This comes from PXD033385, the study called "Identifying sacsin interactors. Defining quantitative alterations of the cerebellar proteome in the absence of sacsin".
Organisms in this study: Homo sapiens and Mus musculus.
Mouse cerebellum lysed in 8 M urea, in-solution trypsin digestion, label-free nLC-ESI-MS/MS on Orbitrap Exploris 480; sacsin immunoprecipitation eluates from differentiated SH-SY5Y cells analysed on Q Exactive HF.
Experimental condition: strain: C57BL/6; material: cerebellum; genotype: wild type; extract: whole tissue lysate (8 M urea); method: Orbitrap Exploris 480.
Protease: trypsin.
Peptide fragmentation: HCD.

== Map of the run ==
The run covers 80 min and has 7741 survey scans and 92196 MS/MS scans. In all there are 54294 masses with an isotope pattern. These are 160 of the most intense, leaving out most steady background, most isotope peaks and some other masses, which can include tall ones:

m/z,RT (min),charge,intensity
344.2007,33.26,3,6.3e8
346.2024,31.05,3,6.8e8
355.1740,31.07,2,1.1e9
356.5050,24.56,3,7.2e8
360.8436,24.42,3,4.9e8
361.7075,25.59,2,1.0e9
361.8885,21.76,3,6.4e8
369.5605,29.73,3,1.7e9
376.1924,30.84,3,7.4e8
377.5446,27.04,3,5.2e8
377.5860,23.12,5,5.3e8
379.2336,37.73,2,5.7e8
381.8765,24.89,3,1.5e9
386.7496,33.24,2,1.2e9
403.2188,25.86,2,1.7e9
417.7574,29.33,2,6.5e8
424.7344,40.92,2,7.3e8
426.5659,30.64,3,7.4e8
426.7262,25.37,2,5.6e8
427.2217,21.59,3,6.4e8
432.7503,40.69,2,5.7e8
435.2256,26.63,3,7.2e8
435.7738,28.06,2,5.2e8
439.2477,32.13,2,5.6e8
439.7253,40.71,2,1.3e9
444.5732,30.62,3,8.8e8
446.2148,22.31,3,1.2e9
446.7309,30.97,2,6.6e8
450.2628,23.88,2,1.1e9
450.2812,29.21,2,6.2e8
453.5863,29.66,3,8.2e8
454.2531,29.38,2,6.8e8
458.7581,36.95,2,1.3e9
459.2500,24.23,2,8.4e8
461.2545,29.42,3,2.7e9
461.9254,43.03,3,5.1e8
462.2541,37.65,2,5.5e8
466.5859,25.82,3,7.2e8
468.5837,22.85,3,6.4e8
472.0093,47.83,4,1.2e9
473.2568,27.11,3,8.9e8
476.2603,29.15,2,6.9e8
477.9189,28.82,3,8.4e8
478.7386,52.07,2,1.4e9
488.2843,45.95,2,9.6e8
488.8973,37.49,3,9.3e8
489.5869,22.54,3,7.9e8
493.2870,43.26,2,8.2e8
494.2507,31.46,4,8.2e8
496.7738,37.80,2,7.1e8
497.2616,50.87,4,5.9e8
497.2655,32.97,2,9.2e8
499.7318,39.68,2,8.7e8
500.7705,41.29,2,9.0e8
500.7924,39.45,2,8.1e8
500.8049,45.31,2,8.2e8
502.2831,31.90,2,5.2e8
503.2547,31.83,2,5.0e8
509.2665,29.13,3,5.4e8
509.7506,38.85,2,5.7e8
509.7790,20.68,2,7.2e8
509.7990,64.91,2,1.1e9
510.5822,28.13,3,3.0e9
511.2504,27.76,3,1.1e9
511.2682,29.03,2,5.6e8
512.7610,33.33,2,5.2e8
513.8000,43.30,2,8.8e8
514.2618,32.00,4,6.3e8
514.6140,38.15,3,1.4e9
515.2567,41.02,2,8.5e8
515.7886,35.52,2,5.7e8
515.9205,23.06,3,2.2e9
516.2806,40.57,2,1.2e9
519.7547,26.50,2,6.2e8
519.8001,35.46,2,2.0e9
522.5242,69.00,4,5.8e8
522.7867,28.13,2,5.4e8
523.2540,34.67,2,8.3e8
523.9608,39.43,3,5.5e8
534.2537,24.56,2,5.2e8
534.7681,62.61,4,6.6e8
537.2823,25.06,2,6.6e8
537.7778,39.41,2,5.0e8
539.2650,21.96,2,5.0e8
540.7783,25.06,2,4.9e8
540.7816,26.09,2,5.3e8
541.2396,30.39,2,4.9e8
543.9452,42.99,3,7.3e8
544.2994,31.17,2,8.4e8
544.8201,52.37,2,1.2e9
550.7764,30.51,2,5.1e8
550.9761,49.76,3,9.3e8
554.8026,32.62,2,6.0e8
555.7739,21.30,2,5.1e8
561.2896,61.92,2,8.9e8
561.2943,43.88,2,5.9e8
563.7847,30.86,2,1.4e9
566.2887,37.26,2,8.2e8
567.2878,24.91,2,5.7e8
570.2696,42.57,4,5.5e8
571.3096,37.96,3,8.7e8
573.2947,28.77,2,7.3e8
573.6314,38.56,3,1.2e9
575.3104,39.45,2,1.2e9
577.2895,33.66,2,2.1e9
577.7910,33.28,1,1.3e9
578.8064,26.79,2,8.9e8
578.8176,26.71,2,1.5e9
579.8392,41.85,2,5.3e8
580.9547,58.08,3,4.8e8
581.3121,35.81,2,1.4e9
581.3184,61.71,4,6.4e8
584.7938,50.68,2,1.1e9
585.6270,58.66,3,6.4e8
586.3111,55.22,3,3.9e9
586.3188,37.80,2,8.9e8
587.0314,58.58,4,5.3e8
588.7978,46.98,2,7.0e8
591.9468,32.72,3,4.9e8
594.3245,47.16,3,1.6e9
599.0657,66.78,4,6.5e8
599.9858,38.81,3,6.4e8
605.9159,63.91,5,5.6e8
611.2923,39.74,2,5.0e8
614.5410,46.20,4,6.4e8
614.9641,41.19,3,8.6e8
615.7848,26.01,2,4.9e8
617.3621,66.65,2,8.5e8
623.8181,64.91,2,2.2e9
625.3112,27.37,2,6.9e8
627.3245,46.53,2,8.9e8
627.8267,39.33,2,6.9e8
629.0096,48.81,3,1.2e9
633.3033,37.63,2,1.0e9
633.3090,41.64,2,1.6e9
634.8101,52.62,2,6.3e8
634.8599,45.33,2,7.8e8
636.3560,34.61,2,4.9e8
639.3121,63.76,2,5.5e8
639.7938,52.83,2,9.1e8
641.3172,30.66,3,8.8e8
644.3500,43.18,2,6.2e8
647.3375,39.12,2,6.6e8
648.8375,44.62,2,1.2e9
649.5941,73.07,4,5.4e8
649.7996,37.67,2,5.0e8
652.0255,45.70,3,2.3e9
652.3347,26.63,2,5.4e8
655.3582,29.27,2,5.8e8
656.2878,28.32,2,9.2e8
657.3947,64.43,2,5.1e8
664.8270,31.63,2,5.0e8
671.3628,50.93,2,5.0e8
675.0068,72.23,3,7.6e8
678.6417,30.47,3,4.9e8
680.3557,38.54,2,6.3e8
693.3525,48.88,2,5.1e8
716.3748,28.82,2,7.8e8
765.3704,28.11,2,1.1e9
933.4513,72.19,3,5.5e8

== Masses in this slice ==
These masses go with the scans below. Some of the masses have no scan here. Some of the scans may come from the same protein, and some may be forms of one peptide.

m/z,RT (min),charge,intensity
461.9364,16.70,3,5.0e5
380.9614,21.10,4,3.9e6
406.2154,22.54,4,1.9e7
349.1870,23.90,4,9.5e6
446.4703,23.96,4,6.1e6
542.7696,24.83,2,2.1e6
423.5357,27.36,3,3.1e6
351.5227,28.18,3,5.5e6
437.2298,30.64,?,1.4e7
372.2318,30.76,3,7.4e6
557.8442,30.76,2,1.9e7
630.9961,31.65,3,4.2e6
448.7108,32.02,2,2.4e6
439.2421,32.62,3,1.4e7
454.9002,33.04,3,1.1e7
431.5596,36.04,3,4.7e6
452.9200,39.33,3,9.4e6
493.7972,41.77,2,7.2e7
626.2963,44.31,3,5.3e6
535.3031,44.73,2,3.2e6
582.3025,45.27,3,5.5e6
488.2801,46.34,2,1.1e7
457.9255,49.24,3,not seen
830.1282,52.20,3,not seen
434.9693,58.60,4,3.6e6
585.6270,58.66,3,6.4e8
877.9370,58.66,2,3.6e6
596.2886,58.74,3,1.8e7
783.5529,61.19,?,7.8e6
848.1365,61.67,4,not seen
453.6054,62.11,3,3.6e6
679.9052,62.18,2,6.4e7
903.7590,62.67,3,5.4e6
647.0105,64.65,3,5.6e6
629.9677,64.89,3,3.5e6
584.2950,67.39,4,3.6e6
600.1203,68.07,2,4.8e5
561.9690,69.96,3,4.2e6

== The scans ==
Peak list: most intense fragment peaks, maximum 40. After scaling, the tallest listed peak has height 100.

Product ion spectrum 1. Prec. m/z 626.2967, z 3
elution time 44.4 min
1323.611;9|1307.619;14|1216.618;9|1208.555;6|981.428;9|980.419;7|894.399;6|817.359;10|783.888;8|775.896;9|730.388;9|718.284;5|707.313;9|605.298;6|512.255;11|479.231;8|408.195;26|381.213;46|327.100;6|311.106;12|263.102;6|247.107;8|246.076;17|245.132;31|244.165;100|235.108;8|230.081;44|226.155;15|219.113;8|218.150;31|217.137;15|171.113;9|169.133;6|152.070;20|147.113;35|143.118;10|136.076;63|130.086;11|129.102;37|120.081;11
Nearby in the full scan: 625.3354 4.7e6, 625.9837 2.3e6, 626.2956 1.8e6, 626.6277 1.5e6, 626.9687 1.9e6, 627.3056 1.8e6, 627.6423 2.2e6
Fragment assignments:
y1 +K 147.11
y2 +P 244.17
y13++ 775.90
b2 +YM(diox) 327.10
b13++ 817.36
y1-H2O 129.10
y1-NH3 130.09
y2-H2O 226.16
immonium Y 136.08
Leading candidate: YM(diox)AC(cam)C(cam)LLYRGDVVPK (tentative, 40%)
Protein: Tubulin alpha-1A chain (Tuba1a, P68369) (or a close relative), if the peptide is right

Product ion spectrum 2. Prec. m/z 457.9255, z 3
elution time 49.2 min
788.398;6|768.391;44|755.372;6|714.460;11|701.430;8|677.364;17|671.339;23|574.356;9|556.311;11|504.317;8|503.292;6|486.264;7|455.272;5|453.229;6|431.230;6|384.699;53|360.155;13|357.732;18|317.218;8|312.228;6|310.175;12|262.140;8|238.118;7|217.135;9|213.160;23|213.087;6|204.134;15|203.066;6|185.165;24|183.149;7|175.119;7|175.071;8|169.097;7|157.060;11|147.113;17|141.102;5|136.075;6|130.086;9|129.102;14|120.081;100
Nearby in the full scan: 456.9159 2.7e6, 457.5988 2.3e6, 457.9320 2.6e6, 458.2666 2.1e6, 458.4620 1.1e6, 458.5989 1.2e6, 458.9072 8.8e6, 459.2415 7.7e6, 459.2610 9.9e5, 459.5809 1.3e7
Fragment assignments:
y1 +K 147.11
y2 +G 204.13
y3 +I 317.22
y6 +GSL 574.36
y7 +C 677.36
b2 +LV 213.16
b3 +V 312.23
y1-H2O 129.10
y1-NH3 130.09
y8-NH3 788.40
a2 185.17
Leading candidate: LVVPASQCGSLIGK (confident, 99%)
Protein: Poly(rC)-binding protein 2 (Pcbp2, Q61990) (or a close relative)

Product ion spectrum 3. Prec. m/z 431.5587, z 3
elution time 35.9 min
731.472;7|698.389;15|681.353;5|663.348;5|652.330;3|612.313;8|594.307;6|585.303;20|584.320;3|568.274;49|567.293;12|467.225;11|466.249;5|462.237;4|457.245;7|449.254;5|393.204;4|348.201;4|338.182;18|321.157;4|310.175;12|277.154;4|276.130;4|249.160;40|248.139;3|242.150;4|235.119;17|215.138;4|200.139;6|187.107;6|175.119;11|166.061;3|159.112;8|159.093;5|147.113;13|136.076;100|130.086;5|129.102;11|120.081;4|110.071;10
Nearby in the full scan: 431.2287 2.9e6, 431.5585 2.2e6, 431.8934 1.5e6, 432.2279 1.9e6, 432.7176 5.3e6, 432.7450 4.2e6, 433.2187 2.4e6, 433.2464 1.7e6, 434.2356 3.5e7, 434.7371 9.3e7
Fragment assignments:
y1 +R 175.12
y2 +Y 338.18
y3 +E 467.23
y4 +T 568.27
y5 +L 681.35
b2 +PH 235.12
b3 +L 348.20
b4 +T 449.25
b5 +Y 612.31
y2-NH3 321.16
y5-H2O 663.35
b5-H2O 594.31
a5 584.32
int LT 215.14
int YL-CO 249.16
int YL 277.15
immonium H 110.07
immonium Y 136.08
Leading candidate: PHLTYLTEYR (confident, 99%)
Protein: Coronin-2A (Coro2a, Q8C0P5)

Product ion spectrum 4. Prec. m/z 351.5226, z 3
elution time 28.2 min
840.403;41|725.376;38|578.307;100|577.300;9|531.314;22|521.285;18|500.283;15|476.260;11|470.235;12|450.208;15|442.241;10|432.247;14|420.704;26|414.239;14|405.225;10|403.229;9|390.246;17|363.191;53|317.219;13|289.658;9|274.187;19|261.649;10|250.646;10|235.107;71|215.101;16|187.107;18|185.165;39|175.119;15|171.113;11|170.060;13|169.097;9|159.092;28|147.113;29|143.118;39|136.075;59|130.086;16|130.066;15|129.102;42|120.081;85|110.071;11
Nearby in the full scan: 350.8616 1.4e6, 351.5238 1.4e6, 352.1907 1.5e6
Fragment assignments:
y1 +K 147.11
y3 +SR 390.25
y4 +M 521.29
y5 +G 578.31
y5++ 289.66
y6 +F 725.38
y6++ 363.19
y7 +D 840.40
y7++ 420.70
y8++ +V 470.24
y1-H2O 129.10
y1-NH3 130.09
a2 185.17
int VD-CO 187.11
int VD 215.10
immonium F 120.08
Leading candidate: IVDFGMSRK (confident, 99%)
Protein: Serine/threonine-protein kinase 17B (Stk17b, Q8BG48)

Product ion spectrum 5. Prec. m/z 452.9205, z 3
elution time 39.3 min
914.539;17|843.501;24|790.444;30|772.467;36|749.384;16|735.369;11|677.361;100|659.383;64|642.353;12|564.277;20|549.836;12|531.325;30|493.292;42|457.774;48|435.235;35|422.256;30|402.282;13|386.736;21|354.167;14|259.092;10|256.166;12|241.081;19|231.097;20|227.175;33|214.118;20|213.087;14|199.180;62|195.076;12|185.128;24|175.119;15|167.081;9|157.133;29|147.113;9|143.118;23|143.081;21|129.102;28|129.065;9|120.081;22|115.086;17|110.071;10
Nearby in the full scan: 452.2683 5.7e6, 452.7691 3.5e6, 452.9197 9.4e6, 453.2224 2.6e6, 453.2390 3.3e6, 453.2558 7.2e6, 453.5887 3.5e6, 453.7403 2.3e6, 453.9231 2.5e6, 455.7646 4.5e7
Fragment assignments:
y1 +K 147.11
y3 +VR 402.28
y4 +E 531.33
y5 +Q 659.38
y6 +L 772.47
y6++ 386.74
y7 +A 843.50
y7++ 422.26
y8 +A 914.54
y8++ 457.77
y9++ +A 493.29
y10++ +L 549.84
b2 +EE 259.09
y1-H2O 129.10
y5-NH3 642.35
b2-H2O 241.08
b3-H2O 354.17
a2 231.10
int AA-CO 115.09
int AA 143.08
int LA-CO 157.13
int LA 185.13
int AAA 214.12
int LAA 256.17
Leading candidate: EELAAALQEVRK (confident, 99%)
Protein: Catenin alpha-3 (Ctnna3, Q65CL1)

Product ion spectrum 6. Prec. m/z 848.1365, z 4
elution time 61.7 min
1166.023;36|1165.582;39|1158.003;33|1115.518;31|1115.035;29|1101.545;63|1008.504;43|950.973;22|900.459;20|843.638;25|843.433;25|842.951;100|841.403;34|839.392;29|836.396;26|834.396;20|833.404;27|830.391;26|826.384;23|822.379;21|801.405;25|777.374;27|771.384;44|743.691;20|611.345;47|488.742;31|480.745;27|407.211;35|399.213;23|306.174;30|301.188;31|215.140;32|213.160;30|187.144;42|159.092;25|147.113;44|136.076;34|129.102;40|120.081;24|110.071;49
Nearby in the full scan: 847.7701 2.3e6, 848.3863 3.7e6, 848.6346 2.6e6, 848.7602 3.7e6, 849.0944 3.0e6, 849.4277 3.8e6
Fragment assignments:
y1 +K 147.11
y7 777.37
y21++ 1158.00
b5 611.35
b5++ 306.17
b6++ +W(ox) 407.21
b7++ +Y 488.74
y1-H2O 129.10
prec-H2O++++ 843.64
immonium H 110.07
immonium F 120.08
immonium Y 136.08
immonium W 159.09
Leading candidate: RAFVHW(ox)YVGEGMEEGEFSEAREDMAALEK (doubtful, 20%); else RAFVHWYVGEGM(ox)EEGEFSEAREDMAALEK (doubtful, 10%); else RAFVHWYVGEGMEEGEFSEAREDM(ox)AALEK (doubtful, 5%)
These differ only in where the modification sits.
Protein: Tubulin alpha-1A chain (Tuba1a, P68369) (or a close relative), if the peptide is right

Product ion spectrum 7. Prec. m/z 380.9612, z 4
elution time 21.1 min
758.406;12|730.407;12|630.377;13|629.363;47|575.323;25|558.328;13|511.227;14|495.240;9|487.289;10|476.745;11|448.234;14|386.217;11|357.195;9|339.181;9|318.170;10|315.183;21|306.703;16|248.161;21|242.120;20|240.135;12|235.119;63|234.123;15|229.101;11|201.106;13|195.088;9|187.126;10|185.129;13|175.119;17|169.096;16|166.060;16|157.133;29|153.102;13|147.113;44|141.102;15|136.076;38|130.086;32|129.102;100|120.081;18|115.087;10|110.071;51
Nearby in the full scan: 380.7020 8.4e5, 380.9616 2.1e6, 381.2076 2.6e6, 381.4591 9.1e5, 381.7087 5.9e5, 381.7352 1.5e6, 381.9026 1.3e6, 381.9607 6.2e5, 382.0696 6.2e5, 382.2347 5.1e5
Fragment assignments:
y1 +K 147.11
y2 +T 248.16
y5 +GT(-h2o)V 487.29
y6 +A 558.33
y7 +A 629.36
y7++ 315.18
y8 +E 758.41
y9++ +H 448.23
y10++ +G 476.75
y10+++ 318.17
b3 +KPM 357.20
y1-H2O 129.10
y1-NH3 130.09
b3-H2O 339.18
int GT(-h2o)V 240.14
immonium H 110.07
Leading candidate: KPMVLGHEAAGT(-h2o)VTK (leaning, 80%)
Protein: Sorbitol dehydrogenase (Sord, Q64442), if the peptide is right

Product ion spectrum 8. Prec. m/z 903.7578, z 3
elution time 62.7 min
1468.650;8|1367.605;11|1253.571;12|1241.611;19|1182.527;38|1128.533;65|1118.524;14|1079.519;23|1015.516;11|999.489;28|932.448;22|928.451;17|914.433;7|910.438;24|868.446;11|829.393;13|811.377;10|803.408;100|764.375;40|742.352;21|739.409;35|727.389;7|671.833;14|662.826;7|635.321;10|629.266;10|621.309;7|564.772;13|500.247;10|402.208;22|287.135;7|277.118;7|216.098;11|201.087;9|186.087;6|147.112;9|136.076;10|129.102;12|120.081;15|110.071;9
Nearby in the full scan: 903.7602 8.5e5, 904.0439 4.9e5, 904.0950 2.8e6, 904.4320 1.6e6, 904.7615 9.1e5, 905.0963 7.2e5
Fragment assignments:
y1 +K 147.11
y5 635.32
y7 +PA 803.41
y7++ 402.21
y8 +E 932.45
y9 +F 1079.52
y10 +C 1182.53
y11 +A 1253.57
y12 +N 1367.61
y13 +T 1468.65
b5 629.27
b6 +L 742.35
b7 +S 829.39
b8 +V 928.45
b9 +A 999.49
b9++ 500.25
b10 +E 1128.53
b10++ 564.77
b11 +I 1241.61
b11++ 621.31
b12++ +T 671.83
b14++ +NA 764.38
y1-H2O 129.10
y7-CH4SO 739.41
y8-CH4SO 868.45
y8-H2O 914.43
y9-CH4SO 1015.52
y10-CH4SO 1118.52
b7-H2O 811.38
b8-H2O 910.44
b12-H2O++ 662.83
int NA 186.09
int AE 201.09
int TN 216.10
int FE 277.12
int TNA 287.14
immonium H 110.07
immonium F 120.08
immonium Y 136.08
Leading candidate: AYHEQLSVAEITNACFEPANQM(ox)VK (confident, 98%)
Protein: Tubulin alpha-1A chain (Tuba1a, P68369) (or a close relative)

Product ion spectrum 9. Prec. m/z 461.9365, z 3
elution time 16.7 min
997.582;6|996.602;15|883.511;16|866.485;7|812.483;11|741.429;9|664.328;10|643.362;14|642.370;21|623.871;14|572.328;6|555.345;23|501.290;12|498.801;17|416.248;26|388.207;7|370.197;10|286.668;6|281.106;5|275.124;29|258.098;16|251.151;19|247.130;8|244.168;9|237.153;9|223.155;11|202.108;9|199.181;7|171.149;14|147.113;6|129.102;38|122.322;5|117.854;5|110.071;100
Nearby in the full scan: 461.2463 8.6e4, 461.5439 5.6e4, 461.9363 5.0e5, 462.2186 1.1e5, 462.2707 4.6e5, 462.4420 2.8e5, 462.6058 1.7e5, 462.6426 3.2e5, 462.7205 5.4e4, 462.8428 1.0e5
Fragment assignments:
y1 +K 147.11
y2 +P 244.17
y5 +NRQ 642.37
y6 +V 741.43
y7 +A 812.48
y8 +A 883.51
y9 +L 996.60
y9++ 498.80
y10++ +L 555.35
y11++ +H 623.87
y11+++ 416.25
b2 +HH 275.12
b3 +L 388.21
b4 +L 501.29
b4++ 251.15
b5 +A 572.33
b5++ 286.67
b6 +A 643.36
y1-H2O 129.10
y8-NH3 866.49
b3-H2O 370.20
a2 247.13
immonium H 110.07
Leading candidate: HHLLAAVNRQPK (confident, 99%)
Protein: Tetratricopeptide repeat protein 9C (Ttc9c, Q810A3)

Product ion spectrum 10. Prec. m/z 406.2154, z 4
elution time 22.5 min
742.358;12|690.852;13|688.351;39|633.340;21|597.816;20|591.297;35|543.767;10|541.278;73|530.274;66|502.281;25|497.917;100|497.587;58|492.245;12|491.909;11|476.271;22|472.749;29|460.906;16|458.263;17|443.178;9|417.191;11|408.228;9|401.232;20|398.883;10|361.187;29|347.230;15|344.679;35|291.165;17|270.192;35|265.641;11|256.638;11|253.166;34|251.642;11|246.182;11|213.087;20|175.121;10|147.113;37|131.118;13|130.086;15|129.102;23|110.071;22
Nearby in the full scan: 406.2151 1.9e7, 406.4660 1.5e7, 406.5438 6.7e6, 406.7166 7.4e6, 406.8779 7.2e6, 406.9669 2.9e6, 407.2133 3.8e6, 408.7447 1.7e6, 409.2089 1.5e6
Fragment assignments:
y1 +R 175.12
y6++ 408.23
y7++ +E 472.75
y8++ +H 541.28
y8+++ 361.19
y9++ +L 597.82
y9+++ 398.88
y10++ +A 633.34
y11++ +D 690.85
y11+++ 460.91
immonium H 110.07
Leading candidate: LQDALHERDQLQR (leaning, 70%); else LQDAIHERDQLQR (doubtful, 30%)
These differ only by I and L, which have the same mass.
Protein: Liprin-alpha 4 (Ppfia4, B8QI36)
Another precursor seems to contribute: IRMEPDETVK, charge 3, m/z 406.54; its peaks: y1 147.11, y2 246.18, b2 270.19, y3 347.23, b3 401.23, y4 476.27, b4 530.27, y5 591.30, y6 688.35, b6 742.36

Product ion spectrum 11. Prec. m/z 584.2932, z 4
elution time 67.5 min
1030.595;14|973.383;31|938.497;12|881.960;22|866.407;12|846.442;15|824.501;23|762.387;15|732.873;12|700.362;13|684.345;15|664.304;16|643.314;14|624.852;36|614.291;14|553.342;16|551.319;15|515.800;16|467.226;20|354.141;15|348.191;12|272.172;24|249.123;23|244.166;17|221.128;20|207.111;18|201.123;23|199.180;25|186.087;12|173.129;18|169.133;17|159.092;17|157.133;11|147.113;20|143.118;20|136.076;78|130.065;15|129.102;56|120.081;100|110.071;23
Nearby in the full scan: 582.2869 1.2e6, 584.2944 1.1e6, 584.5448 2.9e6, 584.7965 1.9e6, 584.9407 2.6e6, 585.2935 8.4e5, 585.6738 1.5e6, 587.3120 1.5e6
Fragment assignments:
y1 +K 147.11
y2 +P 244.17
y9 1030.60
y9++ 515.80
y10++ +A 551.32
y11++ +F 624.85
b3 +THD 354.14
b4 +I 467.23
b5 +F 614.29
b8 +EDD 973.38
y1-H2O 129.10
immonium H 110.07
immonium F 120.08
Leading candidate: THDIFEDDIFATEAIKPFPK (fairly confident, 90%)
Protein: WASH complex subunit 2 (Washc2, Q6PGL7)

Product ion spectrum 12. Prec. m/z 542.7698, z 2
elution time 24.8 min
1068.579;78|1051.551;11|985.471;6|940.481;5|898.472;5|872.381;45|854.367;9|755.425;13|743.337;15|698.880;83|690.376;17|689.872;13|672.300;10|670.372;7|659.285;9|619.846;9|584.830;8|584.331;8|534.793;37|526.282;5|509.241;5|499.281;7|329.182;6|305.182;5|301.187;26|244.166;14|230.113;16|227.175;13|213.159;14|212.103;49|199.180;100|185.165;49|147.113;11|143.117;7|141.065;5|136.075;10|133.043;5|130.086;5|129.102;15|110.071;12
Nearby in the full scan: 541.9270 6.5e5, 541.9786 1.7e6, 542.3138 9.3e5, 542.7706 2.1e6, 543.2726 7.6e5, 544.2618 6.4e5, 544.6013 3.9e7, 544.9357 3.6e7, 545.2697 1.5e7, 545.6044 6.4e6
Fragment assignments:
y1 +K 147.11
y3 +SA 305.18
y5 +CT 509.24
y6 +Y 672.30
y7 +A 743.34
y8 +E 872.38
y9 +I 985.47
b2 +VI 213.16
y1-H2O 129.10
y1-NH3 130.09
y8-H2O 854.37
a2 185.17
immonium Y 136.08
Leading candidate: VIEAYCTSAK (confident, 99%)
Protein: Rho guanine nucleotide exchange factor 7 (Arhgef7, Q9ES28)

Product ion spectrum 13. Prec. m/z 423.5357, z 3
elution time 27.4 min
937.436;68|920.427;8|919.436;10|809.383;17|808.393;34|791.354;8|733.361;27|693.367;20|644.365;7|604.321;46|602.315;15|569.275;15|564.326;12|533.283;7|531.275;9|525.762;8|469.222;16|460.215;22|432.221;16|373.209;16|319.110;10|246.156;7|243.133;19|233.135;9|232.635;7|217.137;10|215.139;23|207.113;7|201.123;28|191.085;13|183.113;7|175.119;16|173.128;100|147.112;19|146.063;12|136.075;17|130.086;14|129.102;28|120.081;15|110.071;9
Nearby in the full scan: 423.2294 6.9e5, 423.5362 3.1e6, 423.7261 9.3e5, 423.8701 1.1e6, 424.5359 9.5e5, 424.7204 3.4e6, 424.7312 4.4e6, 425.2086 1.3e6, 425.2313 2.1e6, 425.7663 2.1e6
Fragment assignments:
y1 +K 147.11
y4 +NFR 564.33
y5 +E 693.37
y6 +D 808.39
y7 +E 937.44
y7++ 469.22
y8++ +I 525.76
y9++ +S 569.28
y1-H2O 129.10
y1-NH3 130.09
y7-H2O++ 460.22
a2 191.09
immonium F 120.08
Leading candidate: MSIEDENFRK (confident, 99%)
Protein: Zinc finger CCCH domain-containing protein 14 (Zc3h14, Q8BJ05)

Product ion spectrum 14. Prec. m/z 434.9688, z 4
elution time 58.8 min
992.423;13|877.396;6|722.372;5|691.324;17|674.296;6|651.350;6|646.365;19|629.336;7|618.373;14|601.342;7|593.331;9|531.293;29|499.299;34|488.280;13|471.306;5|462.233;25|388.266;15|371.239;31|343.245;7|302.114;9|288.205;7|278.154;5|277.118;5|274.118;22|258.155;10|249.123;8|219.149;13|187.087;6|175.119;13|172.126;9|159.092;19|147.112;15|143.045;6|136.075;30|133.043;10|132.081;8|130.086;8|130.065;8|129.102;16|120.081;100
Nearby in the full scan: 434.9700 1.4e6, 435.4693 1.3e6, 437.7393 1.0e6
Fragment assignments:
y1 +K 147.11
y5 531.29
y6 +C(cam) 691.32
y7 +W 877.40
y8 +D 992.42
b2 +RT 258.16
b3 +I 371.24
b4 +Q 499.30
b5 +F 646.37
y1-H2O 129.10
y1-NH3 130.09
y6-NH3 674.30
b5-NH3 629.34
a3 343.25
a4 471.31
a5 618.37
int DW-CO 274.12
int DW 302.11
immonium F 120.08
immonium C(cam) 133.04
immonium W 159.09
Leading candidate: RTIQFVDWC(cam)PT(-h2o)GFK (fairly confident, 85%)
Protein: Tubulin alpha-1A chain (Tuba1a, P68369) (or a close relative)

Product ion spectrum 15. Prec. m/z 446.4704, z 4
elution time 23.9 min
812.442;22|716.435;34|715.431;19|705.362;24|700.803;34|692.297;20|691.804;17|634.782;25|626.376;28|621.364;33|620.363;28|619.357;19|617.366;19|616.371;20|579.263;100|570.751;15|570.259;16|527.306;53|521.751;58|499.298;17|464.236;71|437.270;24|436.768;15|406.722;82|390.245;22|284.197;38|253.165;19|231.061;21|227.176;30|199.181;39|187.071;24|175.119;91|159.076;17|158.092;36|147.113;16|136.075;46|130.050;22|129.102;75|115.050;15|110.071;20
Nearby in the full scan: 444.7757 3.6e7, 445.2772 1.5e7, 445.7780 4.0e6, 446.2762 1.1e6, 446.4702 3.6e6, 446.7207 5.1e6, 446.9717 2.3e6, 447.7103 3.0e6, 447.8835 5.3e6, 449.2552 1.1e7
Fragment assignments:
y1 +K 147.11
y3 +RS 390.25
y4 +H 527.31
y5 +V 626.38
y7 +GE 812.44
y7++ 406.72
y8++ +D 464.24
y9++ +D 521.75
y10++ +D 579.26
y13++ +GGE 700.80
b2 +IL 227.18
b3 +G 284.20
y1-H2O 129.10
y10-H2O++ 570.26
y10-NH3++ 570.75
y11-H2O++ 634.78
y13-H2O++ 691.80
y13-NH3++ 692.30
a2 199.18
int GG 115.05
int GE-CO 159.08
int GE 187.07
int DD 231.06
immonium H 110.07
Leading candidate: ILGVGGEDDDGEVHRSK (confident, 99%)
Protein: Tumor protein p53-inducible protein 11 (Trp53i11, Q4QQM4) (or a close relative)

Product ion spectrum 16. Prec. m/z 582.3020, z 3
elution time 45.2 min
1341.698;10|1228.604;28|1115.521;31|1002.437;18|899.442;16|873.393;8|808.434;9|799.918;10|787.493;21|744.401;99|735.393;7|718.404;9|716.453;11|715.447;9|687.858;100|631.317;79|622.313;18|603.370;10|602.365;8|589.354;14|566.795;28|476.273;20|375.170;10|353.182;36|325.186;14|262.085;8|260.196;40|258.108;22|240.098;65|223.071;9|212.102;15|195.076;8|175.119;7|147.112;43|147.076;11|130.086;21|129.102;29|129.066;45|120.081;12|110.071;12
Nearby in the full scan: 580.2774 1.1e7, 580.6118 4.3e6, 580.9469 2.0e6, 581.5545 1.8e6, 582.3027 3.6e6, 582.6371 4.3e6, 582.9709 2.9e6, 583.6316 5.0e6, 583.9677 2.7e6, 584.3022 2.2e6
Fragment assignments:
y1 +K 147.11
y2 +L 260.20
y4 +SE 476.27
y5 +I 589.35
y6 +E 718.40
y9++ +REE 566.80
y10++ +E 631.32
y11++ +L 687.86
y12++ +L 744.40
y13++ +Q 808.43
b2 +EQ 258.11
y1-H2O 129.10
y1-NH3 130.09
y10-H2O++ 622.31
y12-H2O++ 735.39
y13-NH3++ 799.92
b2-H2O 240.10
b3-H2O 353.18
Leading candidate: EQLLEREEEISELK (confident, 99%)
Protein: Liprin-alpha 4 (Ppfia4, B8QI36)

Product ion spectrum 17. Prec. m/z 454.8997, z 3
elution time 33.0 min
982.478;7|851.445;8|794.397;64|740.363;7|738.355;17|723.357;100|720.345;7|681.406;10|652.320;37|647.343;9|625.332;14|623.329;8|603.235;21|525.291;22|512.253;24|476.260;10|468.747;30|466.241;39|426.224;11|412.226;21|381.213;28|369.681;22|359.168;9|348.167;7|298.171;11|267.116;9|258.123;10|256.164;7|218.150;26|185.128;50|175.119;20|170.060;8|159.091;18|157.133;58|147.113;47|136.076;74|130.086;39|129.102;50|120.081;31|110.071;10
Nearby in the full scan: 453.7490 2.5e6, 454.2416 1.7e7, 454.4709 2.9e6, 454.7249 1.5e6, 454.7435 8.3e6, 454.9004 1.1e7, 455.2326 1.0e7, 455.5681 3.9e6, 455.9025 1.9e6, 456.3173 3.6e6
Fragment assignments:
y1 +K 147.11
y2 +A 218.15
y3 +Y 381.21
y4 +M 512.25
y5 +L 625.33
y6 +D 740.36
b3 +LD(-h2o)H 348.17
b4 +K 476.26
b5 +F 623.33
b6 +D 738.36
b6++ 369.68
b7 +L 851.45
b7++ 426.22
b8 +M 982.48
y1-H2O 129.10
y1-NH3 130.09
b6-H2O 720.35
immonium H 110.07
immonium F 120.08
immonium Y 136.08
Leading candidate: LD(-h2o)HKFDLMYAK (fairly confident, 85%)
Protein: Tubulin alpha-1A chain (Tuba1a, P68369) (or a close relative)

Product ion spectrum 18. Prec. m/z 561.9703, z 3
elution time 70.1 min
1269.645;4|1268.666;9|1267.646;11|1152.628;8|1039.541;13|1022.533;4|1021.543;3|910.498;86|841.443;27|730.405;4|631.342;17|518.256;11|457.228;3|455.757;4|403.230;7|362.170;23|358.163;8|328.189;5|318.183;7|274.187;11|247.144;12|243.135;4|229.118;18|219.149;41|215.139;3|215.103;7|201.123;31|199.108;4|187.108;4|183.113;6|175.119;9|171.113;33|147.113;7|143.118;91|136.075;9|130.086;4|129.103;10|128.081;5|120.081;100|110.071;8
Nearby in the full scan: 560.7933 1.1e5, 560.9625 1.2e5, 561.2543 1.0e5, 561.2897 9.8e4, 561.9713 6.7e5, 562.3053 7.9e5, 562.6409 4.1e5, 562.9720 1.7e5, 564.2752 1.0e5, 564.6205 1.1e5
Fragment assignments:
y1 +R 175.12
y2 +V 274.19
y3 +E 403.23
y4 +D 518.26
y5 +I 631.34
y6 +V 730.41
y8 +PT(-h2o) 910.50
y8++ 455.76
y9 +E 1039.54
y10 +L 1152.63
y11 +D 1267.65
b2 +AV 171.11
b3 +F 318.18
a2 143.12
int T(-h2o)V 183.11
int VD-CO 187.11
int DL-CO 201.12
int VD 215.10
int LE-CO 215.14
int VF-CO 219.15
int DL 229.12
int LE 243.14
int VF 247.14
int VDL 328.19
int DLE 358.16
int FVD 362.17
int VDLE 457.23
immonium F 120.08
Leading candidate: AVFVDLEPT(-h2o)VIDEVR (fairly confident, 90%)
Protein: Tubulin alpha-1A chain (Tuba1a, P68369) (or a close relative)

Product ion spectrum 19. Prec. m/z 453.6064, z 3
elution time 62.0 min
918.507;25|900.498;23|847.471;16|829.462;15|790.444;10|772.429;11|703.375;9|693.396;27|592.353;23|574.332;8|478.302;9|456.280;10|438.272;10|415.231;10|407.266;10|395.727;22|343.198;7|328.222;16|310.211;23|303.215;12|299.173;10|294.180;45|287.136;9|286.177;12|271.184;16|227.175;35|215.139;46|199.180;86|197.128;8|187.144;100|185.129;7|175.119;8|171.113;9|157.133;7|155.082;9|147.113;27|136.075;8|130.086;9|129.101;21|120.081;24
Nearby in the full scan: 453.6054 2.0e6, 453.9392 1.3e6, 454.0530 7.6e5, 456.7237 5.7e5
Fragment assignments:
y1 +K 147.11
y2 +F 294.18
y3 +I 407.27
y4 +A 478.30
y5 +N 592.35
y6 +T 693.40
y7 +P 790.44
y7++ 395.73
y8 +G 847.47
y9 +A 918.51
b2 +II 227.18
b3 +T 328.22
y1-H2O 129.10
y1-NH3 130.09
y7-H2O 772.43
y8-H2O 829.46
y8-H2O++ 415.23
y9-H2O 900.50
b3-H2O 310.21
a2 199.18
int GP 155.08
int LA-CO 157.13
int LA 185.13
int IT-CO 187.14
int IT-H2O 197.13
int IT 215.14
int TLA 286.18
int TNA 287.14
int NAI 299.17
int TLAG 343.20
immonium F 120.08
Leading candidate: IITLAGPTNAIFK (confident, 99%)
Protein: Poly(rC)-binding protein 2 (Pcbp2, Q61990)

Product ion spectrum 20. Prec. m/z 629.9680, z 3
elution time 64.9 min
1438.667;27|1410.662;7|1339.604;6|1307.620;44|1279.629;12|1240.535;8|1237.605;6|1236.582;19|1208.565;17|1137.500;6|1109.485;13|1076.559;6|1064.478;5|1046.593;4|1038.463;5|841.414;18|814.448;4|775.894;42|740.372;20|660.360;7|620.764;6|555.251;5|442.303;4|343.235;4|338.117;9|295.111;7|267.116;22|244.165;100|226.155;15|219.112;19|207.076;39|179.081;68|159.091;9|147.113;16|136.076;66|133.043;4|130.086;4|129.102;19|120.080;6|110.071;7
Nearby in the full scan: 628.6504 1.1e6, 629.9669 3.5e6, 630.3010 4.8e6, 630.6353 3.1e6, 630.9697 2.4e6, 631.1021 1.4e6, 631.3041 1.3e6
Fragment assignments:
y1 +K 147.11
y2 +P 244.17
y3 +V 343.24
y4 +V 442.30
y9 1046.59
y11++ +C(cam)L 660.36
y12++ +C(cam) 740.37
y13++ +A 775.89
y14++ +M 841.41
b1 +(carb)-Y 207.08
b2 +M 338.12
y1-H2O 129.10
y1-NH3 130.09
y2-H2O 226.16
a1 179.08
immonium C(cam) 133.04
immonium Y 136.08
Leading candidate: (carb)-YMAC(cam)C(cam)LLYRGDVVPK (fairly confident, 85%)
Protein: Tubulin alpha-1A chain (Tuba1a, P68369) (or a close relative)

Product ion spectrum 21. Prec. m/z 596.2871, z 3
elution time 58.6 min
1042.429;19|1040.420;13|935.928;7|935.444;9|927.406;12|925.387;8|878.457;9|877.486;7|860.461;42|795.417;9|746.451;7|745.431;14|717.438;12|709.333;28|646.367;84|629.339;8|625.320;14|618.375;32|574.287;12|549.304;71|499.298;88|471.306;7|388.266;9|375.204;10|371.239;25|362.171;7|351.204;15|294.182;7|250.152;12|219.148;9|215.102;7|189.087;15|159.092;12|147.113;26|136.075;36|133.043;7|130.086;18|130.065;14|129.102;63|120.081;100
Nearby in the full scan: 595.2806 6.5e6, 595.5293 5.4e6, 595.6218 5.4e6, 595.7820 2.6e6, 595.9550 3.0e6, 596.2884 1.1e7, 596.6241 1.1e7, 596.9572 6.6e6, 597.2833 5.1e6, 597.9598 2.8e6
Compared with scan 14, this peptide measures about 49.99 Da heavier. Recurring here: that scan's b3, b4, b5 and y1. Shifted by that mass: that scan's y7 to 927.41, y8 to 1042.43.
Fragment assignments:
y1 +K 147.11
y2 +F 294.18
y3 +G 351.20
y5 +PT 549.30
y6 +C(cam) 709.33
y7 +W(diox) 927.41
y8 +D 1042.43
b3 +RTI 371.24
b4 +Q 499.30
b4++ 250.15
b5 +F 646.37
b6 +V 745.43
b7 +D 860.46
y1-H2O 129.10
y1-NH3 130.09
b5-NH3 629.34
a4 471.31
a5 618.38
a6 717.44
int VD 215.10
int FVD 362.17
int QFV 375.20
immonium F 120.08
immonium C(cam) 133.04
immonium W 159.09
Leading candidate: RTIQFVDW(diox)C(cam)PTGFK (fairly confident, 90%)
Protein: Tubulin alpha-1A chain (Tuba1a, P68369) (or a close relative)

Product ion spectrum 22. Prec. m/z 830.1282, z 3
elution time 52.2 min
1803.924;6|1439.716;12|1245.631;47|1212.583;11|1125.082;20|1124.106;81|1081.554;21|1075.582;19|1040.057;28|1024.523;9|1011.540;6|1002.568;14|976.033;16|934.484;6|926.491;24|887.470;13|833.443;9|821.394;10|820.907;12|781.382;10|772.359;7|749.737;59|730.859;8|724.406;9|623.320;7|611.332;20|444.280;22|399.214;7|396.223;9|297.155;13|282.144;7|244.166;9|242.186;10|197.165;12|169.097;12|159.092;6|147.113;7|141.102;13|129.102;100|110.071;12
Fragment assignments:
y1 +K 147.11
y4 +PSL 444.28
y10 934.48
y13 +PDV 1245.63
y13++ 623.32
y15 +GH 1439.72
y17++ +LL 833.44
y19++ +SV 926.49
y20++ +V 976.03
y21++ +A 1011.54
y22++ +G 1040.06
y23++ +A 1075.58
y24++ +P 1124.11
y24+++ 749.74
b2 +KI 242.19
y1-H2O 129.10
int PA-CO 141.10
int PA 169.10
int PAGA 297.16
int PAGAV 396.22
immonium H 110.07
Leading candidate: KIPAGAVSVLLGHPDVSGSTSAPSLK (fairly confident, 90%)
Protein: WASH complex subunit 2 (Washc2, Q6PGL7)

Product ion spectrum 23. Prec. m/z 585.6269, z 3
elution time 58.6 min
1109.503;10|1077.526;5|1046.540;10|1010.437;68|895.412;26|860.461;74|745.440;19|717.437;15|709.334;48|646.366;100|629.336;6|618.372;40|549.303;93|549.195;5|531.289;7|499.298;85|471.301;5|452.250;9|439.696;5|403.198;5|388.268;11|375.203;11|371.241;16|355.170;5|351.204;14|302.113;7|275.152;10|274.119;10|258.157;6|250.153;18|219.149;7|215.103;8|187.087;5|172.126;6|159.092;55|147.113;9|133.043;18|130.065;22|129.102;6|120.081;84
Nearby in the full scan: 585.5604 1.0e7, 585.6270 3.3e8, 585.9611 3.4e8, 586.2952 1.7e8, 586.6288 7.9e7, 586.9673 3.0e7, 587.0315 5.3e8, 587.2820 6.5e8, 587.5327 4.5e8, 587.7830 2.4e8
Compared with scan 14, the neutral mass is about 18.01 Da heavier. Shared peaks include that scan's b2, b3, b4, b5 and y1. Shifted by that mass: scan 14's y5 to 549.30, y6 to 709.33, y7 to 895.41, y8 to 1010.44.
Fragment assignments:
y1 +K 147.11
y3 +GF 351.20
y4 +T 452.25
y5 +P 549.30
y5++ 275.15
y6 +C(cam) 709.33
y6++ 355.17
y7 +W 895.41
y8 +D 1010.44
y9 +V 1109.50
b2 +RT 258.16
b3 +I 371.24
b4 +Q 499.30
b4++ 250.15
b5 +F 646.37
b6 +V 745.44
b7 +D 860.46
b8 +W 1046.54
y1-H2O 129.10
y5-H2O 531.29
y7-NH3++ 439.70
b5-NH3 629.34
a4 471.30
a5 618.37
a6 717.44
int VD 215.10
int DW-CO 274.12
int DW 302.11
int QFV 375.20
int PTGF 403.20
immonium F 120.08
immonium C(cam) 133.04
immonium W 159.09
Leading candidate: RTIQFVDWC(cam)PTGFK (confident, 99%)
Protein: Tubulin alpha-1A chain (Tuba1a, P68369) (or a close relative)

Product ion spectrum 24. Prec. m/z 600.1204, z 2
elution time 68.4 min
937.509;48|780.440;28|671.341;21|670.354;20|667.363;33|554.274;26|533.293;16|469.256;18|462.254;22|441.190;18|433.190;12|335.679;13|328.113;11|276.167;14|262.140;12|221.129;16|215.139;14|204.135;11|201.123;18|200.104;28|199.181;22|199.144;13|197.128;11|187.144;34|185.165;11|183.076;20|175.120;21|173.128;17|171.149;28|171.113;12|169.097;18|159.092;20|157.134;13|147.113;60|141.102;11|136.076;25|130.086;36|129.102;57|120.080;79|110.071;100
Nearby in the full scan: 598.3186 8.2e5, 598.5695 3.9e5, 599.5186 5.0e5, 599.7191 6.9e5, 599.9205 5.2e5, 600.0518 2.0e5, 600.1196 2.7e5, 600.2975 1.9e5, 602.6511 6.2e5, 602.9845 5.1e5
Fragment assignments: none made
Leading candidate: not identified

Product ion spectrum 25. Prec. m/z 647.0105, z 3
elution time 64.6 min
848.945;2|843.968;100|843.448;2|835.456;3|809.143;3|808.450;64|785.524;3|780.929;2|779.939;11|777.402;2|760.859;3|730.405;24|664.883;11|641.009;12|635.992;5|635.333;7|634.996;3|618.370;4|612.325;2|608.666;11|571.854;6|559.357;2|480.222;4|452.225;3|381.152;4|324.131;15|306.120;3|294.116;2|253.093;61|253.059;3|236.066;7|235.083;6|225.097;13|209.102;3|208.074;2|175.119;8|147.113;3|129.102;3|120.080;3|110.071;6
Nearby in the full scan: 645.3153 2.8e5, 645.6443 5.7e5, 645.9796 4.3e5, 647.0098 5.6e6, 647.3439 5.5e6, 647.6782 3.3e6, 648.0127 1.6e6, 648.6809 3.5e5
Fragment assignments:
y1 +R 175.12
y5 559.36
y7 +LL 785.52
y10++ +SNR 571.85
y12++ +GE 664.88
y13++ +M 730.41
y14++ +V 779.94
y15++ +G 808.45
y16++ +A 843.97
y17+++ +H 608.67
b2 +DH 253.09
b3 +A 324.13
b4 +G 381.15
b5 +V 480.22
y16-NH3++ 835.46
b2-H2O 235.08
b3-H2O 306.12
a2 225.10
a5 452.23
prec-H2O+++ 641.01
int HA 209.10
immonium H 110.07
Leading candidate: DHAGVMGESNRLLSALIR (confident, 99%)
Protein: Rap1 GTPase-GDP dissociation stimulator 1 (Rap1gds1, E9Q912)

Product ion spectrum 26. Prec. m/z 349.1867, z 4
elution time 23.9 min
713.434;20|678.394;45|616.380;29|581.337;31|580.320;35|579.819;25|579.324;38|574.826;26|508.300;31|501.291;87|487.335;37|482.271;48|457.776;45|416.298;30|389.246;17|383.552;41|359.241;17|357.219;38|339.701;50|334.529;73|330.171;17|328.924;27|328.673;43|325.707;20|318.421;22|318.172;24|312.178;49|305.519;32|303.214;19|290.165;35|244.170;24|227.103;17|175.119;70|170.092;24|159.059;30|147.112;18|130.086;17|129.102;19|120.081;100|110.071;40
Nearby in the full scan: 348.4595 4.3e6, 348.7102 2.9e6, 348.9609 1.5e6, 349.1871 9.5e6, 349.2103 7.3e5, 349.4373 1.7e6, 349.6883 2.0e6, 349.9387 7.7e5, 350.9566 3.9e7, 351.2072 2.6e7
Fragment assignments:
y1 +R 175.12
y2 +H 312.18
y4 +PV 508.30
y6++ +RL 389.25
y7++ +H 457.78
y7+++ 305.52
y8++ +S 501.29
y8+++ 334.53
y9++ +F 574.83
y9+++ 383.55
immonium H 110.07
immonium F 120.08
Leading candidate: NMFSHRLPVHR (confident, 99%)
Protein: Phosphatidylinositol 5-phosphate 4-kinase type-2 gamma (Pip4k2c, Q91XU3)

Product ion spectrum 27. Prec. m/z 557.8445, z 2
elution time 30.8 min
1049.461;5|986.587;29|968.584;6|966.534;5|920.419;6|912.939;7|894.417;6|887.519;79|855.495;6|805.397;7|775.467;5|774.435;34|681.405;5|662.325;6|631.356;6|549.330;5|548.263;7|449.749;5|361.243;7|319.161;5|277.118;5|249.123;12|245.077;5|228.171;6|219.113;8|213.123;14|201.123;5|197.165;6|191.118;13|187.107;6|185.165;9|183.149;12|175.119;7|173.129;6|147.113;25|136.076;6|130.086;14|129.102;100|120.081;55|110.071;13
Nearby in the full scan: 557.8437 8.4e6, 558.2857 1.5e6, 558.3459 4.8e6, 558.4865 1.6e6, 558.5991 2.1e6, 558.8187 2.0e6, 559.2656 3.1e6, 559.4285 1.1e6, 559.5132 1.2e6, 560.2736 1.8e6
Fragment assignments:
y1 +K 147.11
y3 +TI 361.24
y7 774.44
y8 +L 887.52
y9 +V 986.59
b2 +KV 228.17
b8 855.50
b9 +I 968.58
y1-H2O 129.10
y1-NH3 130.09
prec-NH3++ 549.33
Leading candidate: KVLGLQDTIK (confident, 99%)
Protein: Paralemmin-1 (Palm, Q9Z0P4)

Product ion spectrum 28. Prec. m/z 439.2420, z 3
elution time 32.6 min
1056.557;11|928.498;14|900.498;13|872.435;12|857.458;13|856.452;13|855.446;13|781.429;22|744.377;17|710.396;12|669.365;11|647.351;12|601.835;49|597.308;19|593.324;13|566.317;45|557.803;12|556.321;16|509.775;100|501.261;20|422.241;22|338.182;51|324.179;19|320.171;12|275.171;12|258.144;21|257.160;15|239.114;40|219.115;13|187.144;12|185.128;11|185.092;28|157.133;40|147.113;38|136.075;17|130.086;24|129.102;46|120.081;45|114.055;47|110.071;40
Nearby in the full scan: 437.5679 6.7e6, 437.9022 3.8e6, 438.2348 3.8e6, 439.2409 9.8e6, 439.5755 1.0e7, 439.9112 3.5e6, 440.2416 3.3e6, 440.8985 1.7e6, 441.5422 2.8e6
Fragment assignments:
y1 +K 147.11
y2 +Q 275.17
y3 +F 422.24
y5 +PQ 647.35
y5++ 324.18
y8++ +TRN 509.78
y9++ +L 566.32
y10++ +A 601.84
b1 +(ac)-A 114.06
b2 +A 185.09
b6 669.37
y1-H2O 129.10
y1-NH3 130.09
y2-H2O 257.16
y2-NH3 258.14
y8-NH3++ 501.26
y9-NH3++ 557.80
y10-NH3++ 593.32
int AL-CO 157.13
int AL 185.13
immonium F 120.08
Leading candidate: (ac)-AALTRNPQFQK (confident, 99%)
Protein: Glucose-6-phosphate isomerase (Gpi, P06745)

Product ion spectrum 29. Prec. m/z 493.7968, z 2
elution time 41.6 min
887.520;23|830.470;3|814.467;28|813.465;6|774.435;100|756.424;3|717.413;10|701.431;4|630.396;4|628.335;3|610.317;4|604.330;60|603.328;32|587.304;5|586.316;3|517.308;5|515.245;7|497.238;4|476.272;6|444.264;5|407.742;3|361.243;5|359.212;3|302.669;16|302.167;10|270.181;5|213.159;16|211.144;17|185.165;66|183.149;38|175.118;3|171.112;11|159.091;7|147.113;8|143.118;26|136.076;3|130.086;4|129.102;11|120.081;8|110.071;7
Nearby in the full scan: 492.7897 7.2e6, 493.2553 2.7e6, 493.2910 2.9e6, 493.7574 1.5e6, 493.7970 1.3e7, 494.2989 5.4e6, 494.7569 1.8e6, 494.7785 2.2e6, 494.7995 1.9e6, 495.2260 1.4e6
Relative to scan 27, the neutral mass is about 128.10 Da lighter. Shared peaks include scan 27's y1, y3, y7 and y8.
Fragment assignments:
y1 +K 147.11
y3 +TI 361.24
y4 +D 476.27
y5 +Q 604.33
y5++ 302.67
y6 +L 717.41
y6++ 359.21
y7 +G 774.44
y8 +L 887.52
y8++ 444.26
b2 +VL 213.16
b3 +G 270.18
y1-H2O 129.10
y1-NH3 130.09
y5-H2O 586.32
y5-NH3 587.30
y7-H2O 756.42
a2 185.17
int LG-CO 143.12
int LG 171.11
Leading candidate: VLGLQDTIK (confident, 99%)
Protein: Paralemmin-1 (Palm, Q9Z0P4)

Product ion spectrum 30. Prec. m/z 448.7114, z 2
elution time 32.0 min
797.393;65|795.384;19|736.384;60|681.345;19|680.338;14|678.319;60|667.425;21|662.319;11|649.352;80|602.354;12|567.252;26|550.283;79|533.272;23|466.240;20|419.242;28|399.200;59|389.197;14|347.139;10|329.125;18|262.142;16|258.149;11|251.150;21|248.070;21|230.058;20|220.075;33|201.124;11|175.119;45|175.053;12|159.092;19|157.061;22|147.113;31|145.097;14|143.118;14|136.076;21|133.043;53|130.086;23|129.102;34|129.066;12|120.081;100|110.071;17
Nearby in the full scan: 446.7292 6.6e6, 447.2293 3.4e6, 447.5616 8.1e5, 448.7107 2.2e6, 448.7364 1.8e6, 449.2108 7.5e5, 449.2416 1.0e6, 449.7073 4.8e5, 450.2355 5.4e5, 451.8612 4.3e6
Fragment assignments:
y1 +R 175.12
y3 +MI 419.24
y4 +M 550.28
y5 +V 649.35
y6 +S 736.38
b2 +C(cam)S 248.07
b3 +V 347.14
b2-H2O 230.06
b3-H2O 329.13
a1 133.04
a2 220.08
Leading candidate: C(cam)SVMMIR (confident, 99%)
Protein: Catenin alpha-3 (Ctnna3, Q65CL1)
Another precursor seems to contribute: LHGSGDLEAWEK, charge 3, m/z 447.89; its peaks: y1 147.11, b2 251.15, y4 533.27, b6 567.25, y5 662.32, b7 680.34

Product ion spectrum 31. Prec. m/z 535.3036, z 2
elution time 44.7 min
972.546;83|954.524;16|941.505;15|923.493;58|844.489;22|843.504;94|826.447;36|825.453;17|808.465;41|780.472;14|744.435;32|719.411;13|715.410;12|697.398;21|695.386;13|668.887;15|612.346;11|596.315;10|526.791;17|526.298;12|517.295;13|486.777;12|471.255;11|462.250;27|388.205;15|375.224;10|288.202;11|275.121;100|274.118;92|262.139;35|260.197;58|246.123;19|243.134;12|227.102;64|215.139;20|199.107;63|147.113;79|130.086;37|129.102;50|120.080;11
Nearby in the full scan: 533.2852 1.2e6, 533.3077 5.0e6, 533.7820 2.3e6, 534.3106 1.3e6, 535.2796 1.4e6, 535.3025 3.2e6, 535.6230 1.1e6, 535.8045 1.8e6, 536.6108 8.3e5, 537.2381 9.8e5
Fragment assignments:
y1 +K 147.11
y2 +D 262.14
y3 +L 375.22
y6 +NRV 744.44
y7 +V 843.50
y8 +E 972.55
y8++ 486.78
b2 +PE 227.10
b5 +VNR 596.32
b6 +V 695.39
b7 +L 808.47
b8 +D 923.49
b8++ 462.25
y1-H2O 129.10
y1-NH3 130.09
a2 199.11
a7 780.47
prec-H2O++ 526.30
prec-NH3++ 526.79
Leading candidate: PEVNRVLDK (confident, 99%)
Protein: Glucose-6-phosphate isomerase (Gpi, P06745)

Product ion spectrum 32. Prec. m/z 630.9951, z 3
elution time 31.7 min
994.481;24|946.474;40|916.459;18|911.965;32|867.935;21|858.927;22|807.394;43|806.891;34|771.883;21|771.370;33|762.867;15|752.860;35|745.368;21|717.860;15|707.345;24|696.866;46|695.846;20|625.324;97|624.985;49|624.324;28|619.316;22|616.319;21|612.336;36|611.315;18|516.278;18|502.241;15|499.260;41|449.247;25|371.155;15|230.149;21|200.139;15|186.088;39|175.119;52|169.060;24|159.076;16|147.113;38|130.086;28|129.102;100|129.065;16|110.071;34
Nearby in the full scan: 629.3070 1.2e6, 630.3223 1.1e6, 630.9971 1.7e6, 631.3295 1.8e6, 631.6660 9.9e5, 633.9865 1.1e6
Fragment assignments:
y1 +R 175.12
y4 +NLN 516.28
y8 994.48
y11++ +IER 696.87
y14++ +NLD 867.94
b4 499.26
b5 +I 612.34
b7++ +ER 449.25
b12++ 745.37
b14++ +LN 858.93
prec-H2O+++ 624.99
prec-NH3+++ 625.32
Leading candidate: RNLDIERP(ox)TYTNLNR (doubtful, 35%)
Protein: Tubulin alpha-1A chain (Tuba1a, P68369) (or a close relative), if the peptide is right

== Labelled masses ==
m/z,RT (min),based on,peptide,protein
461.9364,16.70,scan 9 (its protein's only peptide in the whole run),HHLLAAVNRQPK,Ttc9c (rests on one peptide)
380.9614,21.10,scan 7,KPMVLGHEAAGT(-h2o)VTK (uncertain),"Sord, if the peptide is right"
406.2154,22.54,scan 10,LQDALHERDQLQR (I or L uncertain),Ppfia4
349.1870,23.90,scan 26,NMFSHRLPVHR,Pip4k2c
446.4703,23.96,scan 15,ILGVGGEDDDGEVHRSK,Trp53i11 (or a close relative)
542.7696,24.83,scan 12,VIEAYCTSAK,Arhgef7
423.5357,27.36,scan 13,MSIEDENFRK,Zc3h14
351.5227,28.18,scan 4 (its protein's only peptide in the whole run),IVDFGMSRK,Stk17b (rests on one peptide)
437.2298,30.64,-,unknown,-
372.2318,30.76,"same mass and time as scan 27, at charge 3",KVLGLQDTIK,Palm
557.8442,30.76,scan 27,KVLGLQDTIK,Palm
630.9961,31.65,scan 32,RNLDIERP(ox)TYTNLNR (only a guess),"Tuba1a (or a close relative), if the peptide is right"
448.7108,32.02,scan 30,C(cam)SVMMIR,Ctnna3
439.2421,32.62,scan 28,(ac)-AALTRNPQFQK,Gpi
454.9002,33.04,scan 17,LD(-h2o)HKFDLMYAK,Tuba1a (or a close relative)
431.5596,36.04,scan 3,PHLTYLTEYR,Coro2a
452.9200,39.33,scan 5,EELAAALQEVRK,Ctnna3
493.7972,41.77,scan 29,VLGLQDTIK,Palm
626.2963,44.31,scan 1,YM(diox)AC(cam)C(cam)LLYRGDVVPK (only a guess),"Tuba1a (or a close relative), if the peptide is right"
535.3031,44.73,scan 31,PEVNRVLDK,Gpi
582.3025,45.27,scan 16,EQLLEREEEISELK,Ppfia4
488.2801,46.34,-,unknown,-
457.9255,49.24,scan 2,LVVPASQCGSLIGK,Pcbp2 (or a close relative)
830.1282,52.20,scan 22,KIPAGAVSVLLGHPDVSGSTSAPSLK,Washc2
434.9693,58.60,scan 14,RTIQFVDWC(cam)PT(-h2o)GFK,Tuba1a (or a close relative)
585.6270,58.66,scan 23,RTIQFVDWC(cam)PTGFK,Tuba1a (or a close relative)
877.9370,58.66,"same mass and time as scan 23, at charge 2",RTIQFVDWC(cam)PTGFK,Tuba1a (or a close relative)
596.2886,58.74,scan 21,RTIQFVDW(diox)C(cam)PTGFK,Tuba1a (or a close relative)
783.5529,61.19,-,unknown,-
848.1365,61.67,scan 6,RAFVHW(ox)YVGEGMEEGEFSEAREDMAALEK (only a guess),"Tuba1a (or a close relative), if the peptide is right"
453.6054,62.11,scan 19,IITLAGPTNAIFK,Pcbp2
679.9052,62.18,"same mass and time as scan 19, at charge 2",IITLAGPTNAIFK,Pcbp2
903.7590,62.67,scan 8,AYHEQLSVAEITNACFEPANQM(ox)VK,Tuba1a (or a close relative)
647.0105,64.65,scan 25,DHAGVMGESNRLLSALIR,Rap1gds1
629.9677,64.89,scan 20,(carb)-YMAC(cam)C(cam)LLYRGDVVPK,Tuba1a (or a close relative)
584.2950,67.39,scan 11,THDIFEDDIFATEAIKPFPK,Washc2
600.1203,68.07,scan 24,unknown,-
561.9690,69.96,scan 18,AVFVDLEPT(-h2o)VIDEVR,Tuba1a (or a close relative)

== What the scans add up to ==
- Scans 2 and 19: 2 peptides of Poly(rC)-binding protein 2 (Pcbp2, Q61990). These scans cover residues 58-70 and 102-115 of its 362 residues. 1 of the peptides could also come from a close relative.
- Scans 5 and 30: 2 peptides of Catenin alpha-3 (Ctnna3, Q65CL1). These scans cover residues 85-96 and 622-628 of its 895 residues.
- Scans 8, 14, 17, 18, 20, 21 and 23: 5 peptides of Tubulin alpha-1A chain (Tuba1a, P68369). These scans cover residues 65-79, 281-304, 312-326, 339-352 and 391-401 of its 451 residues. Each could also come from a close relative. Scans 1, 6 and 32 may belong here too.
- Scans 10 and 16: 2 peptides of Liprin-alpha 4 (Ppfia4, B8QI36). These scans cover residues 58-70 and 92-105 of its 1187 residues.
- Scans 11 and 22: 2 peptides of WASH complex subunit 2 (Washc2, Q6PGL7). These scans cover residues 394-419 and 1224-1243 of its 1334 residues.
- Scans 27 and 29: 2 peptides of Paralemmin-1 (Palm, Q9Z0P4). These scans cover residues 315-324 of its 383 residues.
- Scans 28 and 31: 2 peptides of Glucose-6-phosphate isomerase (Gpi, P06745). These scans cover residues 2-12 and 120-128 of its 558 residues.